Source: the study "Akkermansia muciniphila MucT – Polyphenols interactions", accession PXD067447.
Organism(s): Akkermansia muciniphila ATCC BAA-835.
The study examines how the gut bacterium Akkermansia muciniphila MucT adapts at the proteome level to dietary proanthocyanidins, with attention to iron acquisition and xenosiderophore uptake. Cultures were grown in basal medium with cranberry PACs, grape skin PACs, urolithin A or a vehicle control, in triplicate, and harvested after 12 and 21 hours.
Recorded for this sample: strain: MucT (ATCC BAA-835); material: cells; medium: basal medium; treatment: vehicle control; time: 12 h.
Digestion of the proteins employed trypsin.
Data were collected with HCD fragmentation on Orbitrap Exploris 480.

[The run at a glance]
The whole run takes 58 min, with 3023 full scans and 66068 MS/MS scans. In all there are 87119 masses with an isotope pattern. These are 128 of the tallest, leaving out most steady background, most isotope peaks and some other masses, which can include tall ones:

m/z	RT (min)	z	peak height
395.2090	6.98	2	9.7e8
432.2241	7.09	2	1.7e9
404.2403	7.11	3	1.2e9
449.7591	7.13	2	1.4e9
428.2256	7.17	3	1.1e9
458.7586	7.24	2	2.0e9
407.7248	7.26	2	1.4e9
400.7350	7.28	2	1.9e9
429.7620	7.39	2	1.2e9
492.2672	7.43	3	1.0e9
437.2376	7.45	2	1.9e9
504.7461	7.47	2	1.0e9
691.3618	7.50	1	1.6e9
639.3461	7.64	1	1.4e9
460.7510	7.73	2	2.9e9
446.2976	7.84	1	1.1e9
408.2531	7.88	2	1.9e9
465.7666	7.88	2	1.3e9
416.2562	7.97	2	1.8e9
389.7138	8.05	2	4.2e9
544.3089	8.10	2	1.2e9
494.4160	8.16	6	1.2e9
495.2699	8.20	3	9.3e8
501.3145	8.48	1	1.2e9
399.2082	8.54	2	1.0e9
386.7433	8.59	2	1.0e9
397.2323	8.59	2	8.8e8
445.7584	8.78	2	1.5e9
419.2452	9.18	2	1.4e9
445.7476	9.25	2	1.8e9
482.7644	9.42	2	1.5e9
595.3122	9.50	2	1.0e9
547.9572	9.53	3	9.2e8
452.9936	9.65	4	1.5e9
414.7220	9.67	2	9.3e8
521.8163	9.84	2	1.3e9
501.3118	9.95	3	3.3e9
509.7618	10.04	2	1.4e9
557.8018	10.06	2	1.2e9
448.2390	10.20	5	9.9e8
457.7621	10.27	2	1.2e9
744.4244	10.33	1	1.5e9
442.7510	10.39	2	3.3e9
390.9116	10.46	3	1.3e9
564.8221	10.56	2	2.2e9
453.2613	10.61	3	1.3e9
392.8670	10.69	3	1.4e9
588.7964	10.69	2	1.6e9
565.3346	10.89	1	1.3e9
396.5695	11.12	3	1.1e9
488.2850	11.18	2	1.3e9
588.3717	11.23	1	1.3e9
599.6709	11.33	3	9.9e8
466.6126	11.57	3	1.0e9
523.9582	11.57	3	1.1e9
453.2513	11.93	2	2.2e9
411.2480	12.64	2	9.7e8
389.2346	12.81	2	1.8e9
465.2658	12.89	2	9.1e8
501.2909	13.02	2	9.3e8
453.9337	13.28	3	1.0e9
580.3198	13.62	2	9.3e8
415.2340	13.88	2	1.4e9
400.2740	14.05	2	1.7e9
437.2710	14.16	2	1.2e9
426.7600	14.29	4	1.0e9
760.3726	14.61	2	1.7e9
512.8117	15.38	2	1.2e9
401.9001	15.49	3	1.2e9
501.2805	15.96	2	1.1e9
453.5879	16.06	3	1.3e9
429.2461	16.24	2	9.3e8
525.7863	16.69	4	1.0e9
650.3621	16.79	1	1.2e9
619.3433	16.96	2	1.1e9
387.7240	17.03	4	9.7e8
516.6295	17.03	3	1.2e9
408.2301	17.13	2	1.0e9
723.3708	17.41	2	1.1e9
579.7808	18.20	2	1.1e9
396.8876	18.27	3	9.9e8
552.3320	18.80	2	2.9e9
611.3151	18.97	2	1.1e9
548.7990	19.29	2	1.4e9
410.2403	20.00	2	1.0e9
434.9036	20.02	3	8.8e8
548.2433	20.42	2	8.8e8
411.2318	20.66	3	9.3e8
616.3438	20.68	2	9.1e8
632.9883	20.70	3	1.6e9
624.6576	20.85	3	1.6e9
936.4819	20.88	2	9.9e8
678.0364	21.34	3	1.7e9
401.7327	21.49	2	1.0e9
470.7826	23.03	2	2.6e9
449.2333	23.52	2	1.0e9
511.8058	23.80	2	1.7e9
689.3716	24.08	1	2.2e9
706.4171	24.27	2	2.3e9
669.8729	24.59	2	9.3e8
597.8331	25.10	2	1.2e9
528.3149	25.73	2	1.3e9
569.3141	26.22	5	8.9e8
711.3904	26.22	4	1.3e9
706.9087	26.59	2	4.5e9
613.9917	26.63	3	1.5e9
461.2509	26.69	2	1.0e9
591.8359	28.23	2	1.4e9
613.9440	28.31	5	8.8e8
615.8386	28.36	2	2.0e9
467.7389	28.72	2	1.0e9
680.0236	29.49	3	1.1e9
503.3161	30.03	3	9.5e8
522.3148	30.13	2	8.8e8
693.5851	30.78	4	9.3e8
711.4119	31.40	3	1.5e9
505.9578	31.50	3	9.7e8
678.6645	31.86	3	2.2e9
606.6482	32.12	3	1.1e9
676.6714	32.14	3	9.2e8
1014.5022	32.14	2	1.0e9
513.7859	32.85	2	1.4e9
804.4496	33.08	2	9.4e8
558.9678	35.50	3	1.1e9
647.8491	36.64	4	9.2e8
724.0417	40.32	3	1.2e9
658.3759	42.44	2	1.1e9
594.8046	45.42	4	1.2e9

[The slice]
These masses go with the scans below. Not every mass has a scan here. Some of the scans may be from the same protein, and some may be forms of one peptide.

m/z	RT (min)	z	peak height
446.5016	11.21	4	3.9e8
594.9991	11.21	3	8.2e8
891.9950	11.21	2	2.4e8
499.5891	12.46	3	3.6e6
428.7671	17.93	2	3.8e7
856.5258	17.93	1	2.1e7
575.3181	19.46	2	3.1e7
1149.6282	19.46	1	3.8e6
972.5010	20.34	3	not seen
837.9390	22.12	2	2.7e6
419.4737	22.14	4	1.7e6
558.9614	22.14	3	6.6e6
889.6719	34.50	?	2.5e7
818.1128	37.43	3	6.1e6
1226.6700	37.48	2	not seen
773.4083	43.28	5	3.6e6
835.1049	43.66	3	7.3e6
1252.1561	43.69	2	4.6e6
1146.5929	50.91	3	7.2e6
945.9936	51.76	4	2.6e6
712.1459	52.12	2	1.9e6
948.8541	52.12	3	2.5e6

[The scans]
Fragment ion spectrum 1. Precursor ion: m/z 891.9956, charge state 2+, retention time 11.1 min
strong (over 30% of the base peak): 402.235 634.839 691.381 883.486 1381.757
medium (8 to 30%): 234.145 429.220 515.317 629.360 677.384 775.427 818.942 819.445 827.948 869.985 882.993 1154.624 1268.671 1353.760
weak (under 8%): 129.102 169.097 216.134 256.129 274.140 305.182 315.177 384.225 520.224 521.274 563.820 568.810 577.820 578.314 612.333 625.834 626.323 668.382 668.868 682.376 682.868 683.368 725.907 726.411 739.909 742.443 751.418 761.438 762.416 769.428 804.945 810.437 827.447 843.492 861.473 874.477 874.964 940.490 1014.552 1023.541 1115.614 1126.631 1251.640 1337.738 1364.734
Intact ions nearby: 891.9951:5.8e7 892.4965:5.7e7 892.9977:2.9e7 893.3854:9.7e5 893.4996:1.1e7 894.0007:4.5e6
Plausible peptides:
#1 RTVDGWLSAGKPIPSAK 0.50
#2 RTVDGWLSAGKPIPASK 0.15
Protein: Peptidase S24/S26A/S26B/S26C domain-containing protein (CXU22_12150, A0A2N8HBV9), if the peptide is right
Assigned peaks for the first candidate: 402.235 is y4, 883.486 is precursor-NH3^2, 634.839 is b12^2, 1381.757 is b13, 691.381 is b13^2, 1353.760 is a13, 882.993 is precursor-H2O^2, 819.445 is b16^2+i, 1268.671 is b12, 818.942 is b16^2, 515.317 is y5, 384.225 is y4-H2O, 739.909 is b14^2, 626.323 is b12-NH3^2, 256.129 is int. PSA, 683.368 is b13-NH3^2+i, 682.868 is b13-NH3^2, 1364.734 is b13-NH3, 305.182 is y3, 129.102 is y1-H2O, 682.376 is b13-H2O^2, 1251.640 is b12-NH3, 804.945 is y16-H2O^2, 625.834 is b12-H2O^2

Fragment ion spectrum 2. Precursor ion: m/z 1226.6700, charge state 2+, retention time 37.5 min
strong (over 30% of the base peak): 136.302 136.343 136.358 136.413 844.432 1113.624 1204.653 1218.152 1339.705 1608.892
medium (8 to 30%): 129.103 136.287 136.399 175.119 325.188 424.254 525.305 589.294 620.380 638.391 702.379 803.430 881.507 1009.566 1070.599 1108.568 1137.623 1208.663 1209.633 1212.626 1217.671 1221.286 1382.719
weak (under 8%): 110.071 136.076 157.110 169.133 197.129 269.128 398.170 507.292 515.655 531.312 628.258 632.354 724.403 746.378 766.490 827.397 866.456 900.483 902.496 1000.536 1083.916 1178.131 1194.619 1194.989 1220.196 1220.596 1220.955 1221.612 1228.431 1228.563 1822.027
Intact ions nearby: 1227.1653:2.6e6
Plausible peptides:
#1 RVQFTPDLLPGDITGTPVLQER 0.90
Protein: ATPase associated with various cellular activities AAA_3 (Amuc_1170, B2URB0)
Assigned peaks: 844.432 is b7, 1218.152 is precursor-NH3^2, 1113.624 is y10, 1339.705 is b12, 1608.892 is y15, 175.119 is y1, 1070.599 is b9, 1217.671 is precursor-H2O^2, 1382.719 is y13, 632.354 is b5, 531.312 is b4, 724.403 is y6-NH3, 827.397 is b7-NH3, 169.133 is int. PV-CO, 1000.536 is y9, 157.110 is y1-H2O, 197.129 is int. PV

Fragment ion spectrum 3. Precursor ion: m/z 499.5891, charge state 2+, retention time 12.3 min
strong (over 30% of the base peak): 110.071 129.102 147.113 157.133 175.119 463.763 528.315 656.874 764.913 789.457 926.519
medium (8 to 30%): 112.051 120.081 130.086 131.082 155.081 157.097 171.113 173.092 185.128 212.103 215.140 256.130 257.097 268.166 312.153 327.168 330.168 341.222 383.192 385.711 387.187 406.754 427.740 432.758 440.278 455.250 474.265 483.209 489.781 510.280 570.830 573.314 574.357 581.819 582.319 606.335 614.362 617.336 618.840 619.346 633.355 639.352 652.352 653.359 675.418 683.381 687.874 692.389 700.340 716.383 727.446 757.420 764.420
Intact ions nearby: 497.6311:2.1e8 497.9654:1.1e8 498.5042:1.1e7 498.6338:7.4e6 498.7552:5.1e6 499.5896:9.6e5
Plausible peptides: none found

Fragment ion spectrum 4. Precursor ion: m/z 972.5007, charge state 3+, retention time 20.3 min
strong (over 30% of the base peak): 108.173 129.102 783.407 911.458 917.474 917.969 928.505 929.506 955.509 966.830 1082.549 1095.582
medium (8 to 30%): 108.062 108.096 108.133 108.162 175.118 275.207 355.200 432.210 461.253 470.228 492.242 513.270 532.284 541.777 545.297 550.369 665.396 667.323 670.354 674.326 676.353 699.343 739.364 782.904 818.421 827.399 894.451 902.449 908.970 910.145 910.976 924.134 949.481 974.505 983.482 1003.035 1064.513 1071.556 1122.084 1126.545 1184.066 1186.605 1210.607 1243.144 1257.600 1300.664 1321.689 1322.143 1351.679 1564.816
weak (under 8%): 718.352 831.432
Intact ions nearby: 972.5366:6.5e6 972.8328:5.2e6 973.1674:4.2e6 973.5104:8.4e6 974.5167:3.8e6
Plausible peptides: no confident match

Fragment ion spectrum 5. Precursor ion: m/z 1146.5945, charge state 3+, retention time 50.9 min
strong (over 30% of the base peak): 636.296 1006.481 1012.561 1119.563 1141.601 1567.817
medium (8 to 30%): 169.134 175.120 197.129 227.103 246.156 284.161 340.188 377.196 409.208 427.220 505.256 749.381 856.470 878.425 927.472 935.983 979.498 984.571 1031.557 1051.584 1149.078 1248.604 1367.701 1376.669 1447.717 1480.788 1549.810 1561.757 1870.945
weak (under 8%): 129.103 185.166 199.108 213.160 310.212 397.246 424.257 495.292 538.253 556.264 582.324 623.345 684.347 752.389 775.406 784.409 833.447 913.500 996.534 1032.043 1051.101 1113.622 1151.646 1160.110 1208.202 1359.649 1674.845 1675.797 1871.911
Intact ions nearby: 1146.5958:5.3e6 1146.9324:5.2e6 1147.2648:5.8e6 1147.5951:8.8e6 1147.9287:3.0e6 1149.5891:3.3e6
Plausible peptides:
#1 IVLNREMGVEPEISPVLNAQELQELMQMAR 0.99
Protein: ATPase associated with various cellular activities AAA_3 (Amuc_1170, B2URB0)
Assigned peaks: 1141.601 is b10, 1012.561 is b9, 1006.481 is y8, 636.296 is y5, 1567.817 is b14, 1119.563 is y9, 1376.669 is y11, 505.256 is y4, 878.425 is y7, 1248.604 is y10, 1480.788 is b13, 749.381 is y6, 377.196 is y3, 1367.701 is b12, 1561.757 is y13, 227.103 is int. EP, 1447.717 is y12, 935.983 is y16^2, 246.156 is y2, 427.220 is int. PEIS, 175.120 is y1, 197.129 is int. PV, 856.470 is b7, 169.134 is int. PV-CO, 340.188 is int. PEI, 1031.557 is b19^2, 927.472 is y16-NH3^2, 979.498 is y17^2, 284.161 is int. SPV, 1870.945 is y16, 984.571 is a9, 1149.078 is y20^2, 1549.810 is b14-H2O, 310.212 is int. PVL, 784.409 is b14^2, 684.347 is b12^2, 424.257 is int. PVLN, 495.292 is int. PVLNA, 1674.845 is y14, 623.345 is int. PEISPV, 913.500 is b8, 185.166 is a2, 1359.649 is y11-NH3, 397.246 is int. ISPV, 213.160 is b2, 775.406 is b14-H2O^2, 199.108 is int. EP-CO, 1160.110 is b21^2

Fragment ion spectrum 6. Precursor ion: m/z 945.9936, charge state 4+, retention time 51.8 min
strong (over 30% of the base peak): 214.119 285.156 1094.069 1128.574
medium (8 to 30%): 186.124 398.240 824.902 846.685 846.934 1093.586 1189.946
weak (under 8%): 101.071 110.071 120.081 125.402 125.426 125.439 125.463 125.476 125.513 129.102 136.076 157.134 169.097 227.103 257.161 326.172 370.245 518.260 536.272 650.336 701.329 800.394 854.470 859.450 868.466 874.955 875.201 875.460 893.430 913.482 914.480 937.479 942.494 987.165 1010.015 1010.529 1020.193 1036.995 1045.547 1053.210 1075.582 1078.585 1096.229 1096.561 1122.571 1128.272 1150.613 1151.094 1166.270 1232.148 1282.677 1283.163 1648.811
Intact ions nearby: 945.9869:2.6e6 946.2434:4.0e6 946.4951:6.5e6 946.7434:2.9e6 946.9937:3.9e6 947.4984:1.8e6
Plausible peptides:
#1 NVAIPEVVADYIGRLVNATHPGESEASGGVKYGASPR 0.90
Protein: ATPase associated with various cellular activities AAA_3 (Amuc_1170, B2URB0)
Assigned peaks: 1128.574 is y33^3, 285.156 is b3, 214.119 is b2, 1189.946 is y35^3, 186.124 is a2, 824.902 is y17^2, 398.240 is b4, 1166.270 is y34^3, 1096.561 is y32^3+i, 257.161 is a3, 110.071 is Imm-H, 1648.811 is y17, 1020.193 is y30^3, 893.430 is y18^2, 875.201 is y34^4+i, 136.076 is Imm-Y, 875.460 is y34^4+2i, 370.245 is a4, 1053.210 is y31^3, 1078.585 is y11, 1096.229 is y32^3, 987.165 is y29^3, 227.103 is int. PE, 874.955 is y34^4, 326.172 is int. PEV, 650.336 is y6

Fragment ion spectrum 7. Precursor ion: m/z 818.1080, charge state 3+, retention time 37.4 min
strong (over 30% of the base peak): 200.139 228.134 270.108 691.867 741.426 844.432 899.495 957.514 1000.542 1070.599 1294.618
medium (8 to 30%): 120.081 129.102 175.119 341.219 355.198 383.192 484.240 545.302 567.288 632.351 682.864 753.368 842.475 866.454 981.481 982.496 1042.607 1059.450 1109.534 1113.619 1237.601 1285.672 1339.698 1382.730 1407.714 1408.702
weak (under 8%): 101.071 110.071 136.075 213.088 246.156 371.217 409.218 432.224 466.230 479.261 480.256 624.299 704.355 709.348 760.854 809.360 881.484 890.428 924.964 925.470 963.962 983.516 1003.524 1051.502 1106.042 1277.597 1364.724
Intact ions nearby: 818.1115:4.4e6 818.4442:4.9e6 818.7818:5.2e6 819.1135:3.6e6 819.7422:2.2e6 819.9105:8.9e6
Same neutral mass as scan 2, at another charge and at about the same time. Shared peaks include that scan's b5, b7, b9, b12, y1, y9, y10 and y13.
Plausible peptides:
#1 RVQFTPDLLPGDITGTPVLQER 0.90
Protein: ATPase associated with various cellular activities AAA_3 (Amuc_1170, B2URB0)
Assigned peaks: 1070.599 is b9, 1000.542 is y9, 741.426 is y6, 957.514 is b8, 899.495 is y8, 270.108 is int. PGD, 844.432 is b7, 691.867 is y13^2, 1382.730 is y13, 1042.607 is a9, 355.198 is int. GTPV, 383.192 is int. LPGD, 175.119 is y1, 120.081 is b2-NH3^2, 842.475 is y7, 632.351 is b5, 682.864 is y13-H2O^2, 1339.698 is b12, 1113.619 is y10, 545.302 is y4, 484.240 is int. PGDIT, 1285.672 is y12, 101.071 is Imm-Q, 983.516 is y9-NH3, 371.217 is y6^2, 479.261 is b8^2, 213.088 is int. PD, 881.484 is y8-H2O, 432.224 is y3, 1364.724 is y13-H2O
Probably mixed in: NLLGQQDLWSAYAR (2+, m/z 817.92): 228.134 is b2, 246.156 is y2, 341.219 is b3, 409.218 is y3, 480.256 is y4, 567.288 is y5, 753.368 is y6, 866.454 is y7, 981.481 is y8, 1109.534 is y9, 1237.601 is y10, 1294.618 is y11

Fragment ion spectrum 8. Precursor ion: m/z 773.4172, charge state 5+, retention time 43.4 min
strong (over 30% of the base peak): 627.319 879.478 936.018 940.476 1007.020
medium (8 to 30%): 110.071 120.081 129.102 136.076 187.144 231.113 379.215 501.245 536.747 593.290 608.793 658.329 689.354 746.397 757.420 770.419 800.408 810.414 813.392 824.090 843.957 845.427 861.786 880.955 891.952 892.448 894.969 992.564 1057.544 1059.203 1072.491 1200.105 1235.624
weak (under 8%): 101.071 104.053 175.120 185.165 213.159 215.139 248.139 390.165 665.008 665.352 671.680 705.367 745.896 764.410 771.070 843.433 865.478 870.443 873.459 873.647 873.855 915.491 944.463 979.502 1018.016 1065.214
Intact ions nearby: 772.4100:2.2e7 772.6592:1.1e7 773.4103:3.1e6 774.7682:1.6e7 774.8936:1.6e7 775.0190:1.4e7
Plausible peptides:
#1 TLEKEIDLAREIQFALLPYEIPSRSHTEHGLTR 0.90
Protein: Putative PAS/PAC sensor protein (Amuc_1516, B2ULF0)
Assigned peaks: 940.476 is y16^2, 879.478 is b15^2, 627.319 is y16^3, 936.018 is b16^2, 689.354 is y12^2, 770.419 is b13^2, 843.957 is b14^2, 120.081 is Imm-F, 892.448 is y15^2+i, 810.414 is y14^2, 891.952 is y15^2, 992.564 is b17^2, 136.076 is Imm-Y, 110.071 is Imm-H, 187.144 is a2, 746.397 is y13^2+i, 745.896 is y13^2, 390.165 is int. PYE, 665.008 is y17^3, 101.071 is Imm-Q, 175.120 is y1, 215.139 is b2

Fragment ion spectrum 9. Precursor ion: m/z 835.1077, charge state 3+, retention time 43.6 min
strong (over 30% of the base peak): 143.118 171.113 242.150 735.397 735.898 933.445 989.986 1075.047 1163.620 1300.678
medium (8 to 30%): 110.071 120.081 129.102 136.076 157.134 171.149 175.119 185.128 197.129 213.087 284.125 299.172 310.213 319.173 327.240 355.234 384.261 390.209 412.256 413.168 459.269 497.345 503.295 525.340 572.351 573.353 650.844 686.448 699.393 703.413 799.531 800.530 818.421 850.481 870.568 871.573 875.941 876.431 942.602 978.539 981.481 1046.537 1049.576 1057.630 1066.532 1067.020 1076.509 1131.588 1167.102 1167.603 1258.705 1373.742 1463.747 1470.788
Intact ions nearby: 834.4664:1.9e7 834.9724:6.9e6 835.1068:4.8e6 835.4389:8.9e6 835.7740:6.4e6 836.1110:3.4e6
Plausible peptides:
#1 GIALGLLDDATYHNAQFSLLAGSR 0.99
Protein: Putative PAS/PAC sensor protein (Amuc_1516, B2ULF0)
Assigned peaks: 242.150 is b3, 1075.047 is y20^2, 989.986 is y18^2, 143.118 is a2, 171.113 is b2, 933.445 is y17^2, 1163.620 is y11, 1300.678 is y12, 1046.537 is y19^2, 1049.576 is y10, 1167.603 is y22^2+i, 818.421 is y15^2, 850.481 is y8, 875.941 is y16^2, 1131.588 is y21^2, 650.844 is y12^2, 1066.532 is y20-NH3^2, 978.539 is y9, 157.134 is int. IA-CO, 390.209 is y4, 503.295 is y5, 327.240 is a4, 703.413 is y7, 110.071 is Imm-H, 412.256 is b5, 384.261 is a5, 1167.102 is y22^2, 525.340 is b6, 120.081 is Imm-F, 355.234 is b4, 175.119 is y1, 319.173 is y3, 497.345 is a6, 136.076 is Imm-Y, 1463.747 is y13, 981.481 is y18-NH3^2, 185.128 is int. IA

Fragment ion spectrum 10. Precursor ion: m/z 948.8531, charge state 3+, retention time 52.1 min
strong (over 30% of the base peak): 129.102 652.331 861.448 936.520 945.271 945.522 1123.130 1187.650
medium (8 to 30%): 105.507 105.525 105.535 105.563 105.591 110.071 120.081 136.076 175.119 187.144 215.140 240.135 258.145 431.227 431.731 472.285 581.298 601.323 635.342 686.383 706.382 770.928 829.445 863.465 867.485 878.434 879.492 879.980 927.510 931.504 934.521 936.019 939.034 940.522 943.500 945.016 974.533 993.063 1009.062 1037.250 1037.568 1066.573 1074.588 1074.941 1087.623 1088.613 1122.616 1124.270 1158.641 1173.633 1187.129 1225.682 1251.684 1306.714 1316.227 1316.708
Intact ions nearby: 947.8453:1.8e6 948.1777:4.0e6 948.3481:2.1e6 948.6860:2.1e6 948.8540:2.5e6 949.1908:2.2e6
Compared with scan 8, this peptide measures about 1018.51 Da lighter. Shared peaks include that scan's b2, b15^2, b16^2 and y1. Moved by the same mass, divided by the ion's charge: scan 8's y16^2 to 431.227 (y7^2 here).
Plausible peptides:
#1 TLEKEIDLAREIQFALLPYEIPSR 0.99
Protein: Putative PAS/PAC sensor protein (Amuc_1516, B2ULF0)
Assigned peaks: 861.448 is y7, 706.382 is b12^2, 187.144 is a2, 974.533 is y8, 943.500 is y16-NH3^2, 120.081 is Imm-F, 879.492 is b15^2, 215.140 is b2, 936.019 is b16^2, 601.323 is b5, 1087.623 is y9, 431.731 is y7^2+i, 431.227 is y7^2, 927.510 is b16-NH3^2, 829.445 is b7, 1187.129 is b20^2, 175.119 is y1, 472.285 is b4, 1158.641 is y10, 1122.616 is b19^2, 1306.714 is y22-H2O^2, 136.076 is Imm-Y

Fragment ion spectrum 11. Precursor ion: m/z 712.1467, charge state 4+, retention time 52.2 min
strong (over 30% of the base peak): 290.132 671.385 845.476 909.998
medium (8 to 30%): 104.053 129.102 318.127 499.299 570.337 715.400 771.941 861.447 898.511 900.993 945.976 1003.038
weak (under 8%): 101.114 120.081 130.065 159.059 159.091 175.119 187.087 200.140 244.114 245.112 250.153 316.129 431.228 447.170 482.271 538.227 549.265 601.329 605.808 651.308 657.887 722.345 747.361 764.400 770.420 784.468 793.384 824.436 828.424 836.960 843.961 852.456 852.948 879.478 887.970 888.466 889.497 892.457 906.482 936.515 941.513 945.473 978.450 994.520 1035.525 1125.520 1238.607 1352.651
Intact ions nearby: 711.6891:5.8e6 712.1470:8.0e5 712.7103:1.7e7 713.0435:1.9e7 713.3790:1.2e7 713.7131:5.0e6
Plausible peptides:
#1 TLEKEIDLAREIQFALLPYEIPSR via the M+1 peak 0.75
Protein: Putative PAS/PAC sensor protein (Amuc_1516, B2ULF0), if the peptide is right
Assigned peaks: 861.447 is y7, 120.081 is Imm-F, 879.478 is b15^2, 431.228 is y7^2, 770.420 is b13^2, 747.361 is y6-NH3, 843.961 is b14^2, 601.329 is b5, 764.400 is y6, 175.119 is y1

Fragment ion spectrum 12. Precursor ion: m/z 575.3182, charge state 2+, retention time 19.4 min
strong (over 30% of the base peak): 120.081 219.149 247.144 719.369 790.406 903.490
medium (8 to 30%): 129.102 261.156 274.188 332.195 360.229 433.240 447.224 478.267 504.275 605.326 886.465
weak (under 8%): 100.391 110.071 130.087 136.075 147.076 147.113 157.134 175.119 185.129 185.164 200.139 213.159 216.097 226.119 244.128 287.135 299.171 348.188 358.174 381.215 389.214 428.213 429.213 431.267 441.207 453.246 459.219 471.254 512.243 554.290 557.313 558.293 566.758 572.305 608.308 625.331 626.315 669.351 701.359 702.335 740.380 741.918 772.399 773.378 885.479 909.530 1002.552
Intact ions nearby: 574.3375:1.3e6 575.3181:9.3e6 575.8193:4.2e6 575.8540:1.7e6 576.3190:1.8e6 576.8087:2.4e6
Plausible peptides:
#1 FVLANTATANK 0.99
Protein: Putative PAS/PAC sensor protein (Amuc_1516, B2ULF0)
Assigned peaks: 219.149 is a2, 903.490 is y9, 120.081 is Imm-F, 247.144 is b2, 790.406 is y8, 719.369 is y7, 129.102 is y1-H2O, 433.240 is y4, 605.326 is y6, 504.275 is y5, 360.229 is b3, 886.465 is y9-NH3, 261.156 is y2, 332.195 is y3, 157.134 is int. LA-CO, 185.129 is int. LA, 773.378 is y8-NH3, 147.113 is y1, 702.335 is y7-NH3, 1002.552 is y10, 885.479 is y9-H2O, 701.359 is y7-H2O, 358.174 is int. ANTA, 772.399 is y8-H2O, 185.164 is int. VL-CO, 287.135 is int. ANT, 299.171 is int. LAN, 216.097 is int. NT, 244.128 is y2-NH3, 213.159 is int. VL, 130.087 is y1-NH3, 431.267 is b4

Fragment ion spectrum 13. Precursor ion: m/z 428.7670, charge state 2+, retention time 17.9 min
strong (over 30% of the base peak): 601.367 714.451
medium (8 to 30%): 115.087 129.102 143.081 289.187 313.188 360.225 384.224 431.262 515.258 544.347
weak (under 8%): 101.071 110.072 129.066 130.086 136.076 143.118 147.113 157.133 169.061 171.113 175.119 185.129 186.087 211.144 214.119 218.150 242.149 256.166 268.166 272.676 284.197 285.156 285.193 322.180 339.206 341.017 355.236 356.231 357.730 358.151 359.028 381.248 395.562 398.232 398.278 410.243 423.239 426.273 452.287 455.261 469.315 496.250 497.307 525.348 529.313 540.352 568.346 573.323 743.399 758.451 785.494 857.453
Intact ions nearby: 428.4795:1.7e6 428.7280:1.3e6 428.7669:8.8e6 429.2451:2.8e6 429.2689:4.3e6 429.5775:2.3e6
Plausible peptides:
#1 AALGLAAAAK 0.99
Protein: ATPase associated with various cellular activities AAA_3 (Amuc_1170, B2URB0)
Assigned peaks: 601.367 is y7, 714.451 is y8, 115.087 is a2, 143.081 is b2, 431.262 is y5, 544.347 is y6, 129.102 is y1-H2O, 360.225 is y4, 313.188 is b4, 289.187 is y3, 157.133 is int. AL-CO, 242.149 is int. ALG, 171.113 is int. LG, 357.730 is y8^2, 218.150 is y2, 147.113 is y1, 785.494 is y9, 185.129 is int. AL, 256.166 is b3, 497.307 is b6, 426.273 is b5, 130.086 is y1-NH3, 285.193 is a4, 214.119 is int. AAA, 469.315 is a6, 143.118 is int. LG-CO, 398.278 is a5, 284.197 is int. LGL, 355.236 is int. ALGL, 272.676 is y6^2, 285.156 is int. AAAA, 568.346 is b7, 540.352 is a7

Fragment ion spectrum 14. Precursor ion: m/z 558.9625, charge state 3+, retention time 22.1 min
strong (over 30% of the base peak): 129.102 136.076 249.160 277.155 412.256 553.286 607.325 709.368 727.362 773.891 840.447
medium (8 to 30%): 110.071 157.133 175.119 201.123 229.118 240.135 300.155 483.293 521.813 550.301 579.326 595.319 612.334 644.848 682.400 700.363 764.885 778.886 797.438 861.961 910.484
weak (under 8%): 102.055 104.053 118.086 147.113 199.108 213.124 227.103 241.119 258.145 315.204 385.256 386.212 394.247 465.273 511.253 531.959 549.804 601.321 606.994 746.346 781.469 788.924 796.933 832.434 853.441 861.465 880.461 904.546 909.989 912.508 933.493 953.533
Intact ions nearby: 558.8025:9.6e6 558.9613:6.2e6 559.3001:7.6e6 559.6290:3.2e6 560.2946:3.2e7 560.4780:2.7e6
Plausible peptides:
#1 KEEMDIMVTGRPIR 0.99
Protein: Putative PAS/PAC sensor protein (Amuc_1516, B2ULF0)
Assigned peaks: 773.891 is y13^2, 709.368 is y12^2, 553.286 is precursor-NH3^3, 644.848 is y11^2, 521.813 is y9^2, 175.119 is y1, 579.326 is y10^2, 764.885 is y13-H2O^2, 682.400 is y6-NH3, 240.135 is b2-H2O, 700.363 is y12-H2O^2, 465.273 is y8^2, 912.508 is y8-NH3, 385.256 is y3, 781.469 is y7-NH3, 104.053 is Imm-M, 746.346 is b6, 241.119 is b2-NH3, 102.055 is Imm-E, 258.145 is b2
Probably mixed in: YLIDEAPPAK (2+, m/z 558.80): 147.113 is y1, 277.155 is b2, 315.204 is y3, 412.256 is y4, 483.293 is y5, 612.334 is y6, 727.362 is y7, 840.447 is y8, 953.533 is y9

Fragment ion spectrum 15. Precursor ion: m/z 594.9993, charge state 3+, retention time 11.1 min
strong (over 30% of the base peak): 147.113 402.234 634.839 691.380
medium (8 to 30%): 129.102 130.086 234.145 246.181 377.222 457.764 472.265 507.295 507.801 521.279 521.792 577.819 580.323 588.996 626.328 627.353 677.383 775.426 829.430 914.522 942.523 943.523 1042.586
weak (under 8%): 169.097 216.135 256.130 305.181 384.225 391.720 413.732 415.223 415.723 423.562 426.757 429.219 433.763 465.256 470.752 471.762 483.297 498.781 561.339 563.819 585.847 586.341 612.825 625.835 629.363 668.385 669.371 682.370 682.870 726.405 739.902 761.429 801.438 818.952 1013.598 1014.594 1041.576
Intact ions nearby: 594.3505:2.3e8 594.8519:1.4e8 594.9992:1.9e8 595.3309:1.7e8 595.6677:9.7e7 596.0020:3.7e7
Plausible peptides:
#1 RTVDGWLSAGKPIPSAK 0.85
Protein: Peptidase S24/S26A/S26B/S26C domain-containing protein (CXU22_12150, A0A2N8HBV9)
Assigned peaks: 634.839 is b12^2, 691.380 is b13^2, 402.234 is y4, 147.113 is y1, 588.996 is precursor-H2O^3, 129.102 is y1-H2O, 130.086 is y1-NH3, 626.328 is b12-NH3^2, 739.902 is b14^2, 256.130 is int. PSA, 625.835 is b12-H2O^2, 384.225 is y4-H2O, 682.870 is b13-NH3^2, 682.370 is b13-H2O^2, 305.181 is y3

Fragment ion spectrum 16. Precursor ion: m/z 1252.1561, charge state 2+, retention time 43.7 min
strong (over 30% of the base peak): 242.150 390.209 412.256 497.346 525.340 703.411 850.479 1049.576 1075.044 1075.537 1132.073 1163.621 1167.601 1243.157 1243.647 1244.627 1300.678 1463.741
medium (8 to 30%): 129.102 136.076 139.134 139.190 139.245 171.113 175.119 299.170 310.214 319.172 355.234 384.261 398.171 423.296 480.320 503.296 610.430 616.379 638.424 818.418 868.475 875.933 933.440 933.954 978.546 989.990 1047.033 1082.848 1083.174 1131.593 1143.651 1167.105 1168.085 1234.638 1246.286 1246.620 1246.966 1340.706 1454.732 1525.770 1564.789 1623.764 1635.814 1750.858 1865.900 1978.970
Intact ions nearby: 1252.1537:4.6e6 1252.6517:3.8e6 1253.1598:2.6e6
The same neutral mass as scan 9, at another charge and at about the same time. Shared peaks include that scan's y13, y15^2, y16^2, y17^2, y18^2, y20^2, y21^2 and y22^2.
Plausible peptides:
#1 GIALGLLDDATYHNAQFSLLAGSR 0.99
Protein: Putative PAS/PAC sensor protein (Amuc_1516, B2ULF0)
Assigned peaks: 1243.647 is precursor-NH3^2, 1300.678 is y12, 1163.621 is y11, 1167.601 is y22^2+i, 242.150 is b3, 1075.537 is y20^2+i, 390.209 is y4, 525.340 is b6, 1049.576 is y10, 412.256 is b5, 850.479 is y8, 497.346 is a6, 1463.741 is y13, 1243.157 is precursor-H2O^2, 703.411 is y7, 1075.044 is y20^2, 1564.789 is y14, 978.546 is y9, 319.172 is y3, 989.990 is y18^2, 1167.105 is y22^2, 1131.593 is y21^2, 503.296 is y5, 1865.900 is y17, 175.119 is y1, 1635.814 is y15, 875.933 is y16^2, 384.261 is a5, 171.113 is b2, 1750.858 is y16, 1978.970 is y18, 818.418 is y15^2, 638.424 is b7, 1454.732 is b14, 933.440 is y17^2, 136.076 is Imm-Y, 616.379 is y6, 1525.770 is b15, 868.475 is b9, 355.234 is b4, 610.430 is a7

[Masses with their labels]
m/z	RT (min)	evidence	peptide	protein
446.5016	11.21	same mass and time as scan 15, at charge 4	RTVDGWLSAGKPIPSAK	Peptidase S24/S26A/S26B/S26C domain-containing protein (A0A2N8HBV9)
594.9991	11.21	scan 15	RTVDGWLSAGKPIPSAK	Peptidase S24/S26A/S26B/S26C domain-containing protein (A0A2N8HBV9)
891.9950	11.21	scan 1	RTVDGWLSAGKPIPSAK (uncertain)	Peptidase S24/S26A/S26B/S26C domain-containing protein (A0A2N8HBV9), if the peptide is right
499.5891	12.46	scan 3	unknown	-
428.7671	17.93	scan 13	AALGLAAAAK	ATPase associated with various cellular activities AAA_3 (B2URB0)
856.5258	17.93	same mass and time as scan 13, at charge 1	AALGLAAAAK	ATPase associated with various cellular activities AAA_3 (B2URB0)
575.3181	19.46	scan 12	FVLANTATANK	Putative PAS/PAC sensor protein (B2ULF0)
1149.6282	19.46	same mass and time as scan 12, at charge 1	FVLANTATANK	Putative PAS/PAC sensor protein (B2ULF0)
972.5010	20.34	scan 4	unknown	-
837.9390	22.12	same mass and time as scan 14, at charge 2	KEEMDIMVTGRPIR	Putative PAS/PAC sensor protein (B2ULF0)
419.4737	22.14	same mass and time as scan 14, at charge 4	KEEMDIMVTGRPIR	Putative PAS/PAC sensor protein (B2ULF0)
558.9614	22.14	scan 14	KEEMDIMVTGRPIR	Putative PAS/PAC sensor protein (B2ULF0)
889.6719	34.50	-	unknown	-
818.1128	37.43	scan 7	RVQFTPDLLPGDITGTPVLQER	ATPase associated with various cellular activities AAA_3 (B2URB0)
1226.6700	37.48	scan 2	RVQFTPDLLPGDITGTPVLQER	ATPase associated with various cellular activities AAA_3 (B2URB0)
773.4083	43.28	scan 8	TLEKEIDLAREIQFALLPYEIPSRSHTEHGLTR	Putative PAS/PAC sensor protein (B2ULF0)
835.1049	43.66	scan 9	GIALGLLDDATYHNAQFSLLAGSR	Putative PAS/PAC sensor protein (B2ULF0)
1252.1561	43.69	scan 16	GIALGLLDDATYHNAQFSLLAGSR	Putative PAS/PAC sensor protein (B2ULF0)
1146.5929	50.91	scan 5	IVLNREMGVEPEISPVLNAQELQELMQMAR	ATPase associated with various cellular activities AAA_3 (B2URB0)
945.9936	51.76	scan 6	NVAIPEVVADYIGRLVNATHPGESEASGGVKYGASPR	ATPase associated with various cellular activities AAA_3 (B2URB0)
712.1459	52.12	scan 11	TLEKEIDLAREIQFALLPYEIPSR via the M+1 peak (uncertain)	Putative PAS/PAC sensor protein (B2ULF0), if the peptide is right
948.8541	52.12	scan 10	TLEKEIDLAREIQFALLPYEIPSR	Putative PAS/PAC sensor protein (B2ULF0)

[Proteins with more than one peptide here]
- Scans 2, 5, 6, 7 and 13: 4 peptides of ATPase associated with various cellular activities AAA_3 (Amuc_1170, B2URB0). These scans cover residues 77-98 and 196-272 of its 341 residues.
- Scans 8, 9, 10, 12, 14 and 16: 5 peptides of Putative PAS/PAC sensor protein (Amuc_1516, B2ULF0). These scans cover residues 171-181, 209-222, 285-317 and 446-469 of its 545 residues. Scan 11 may belong here too.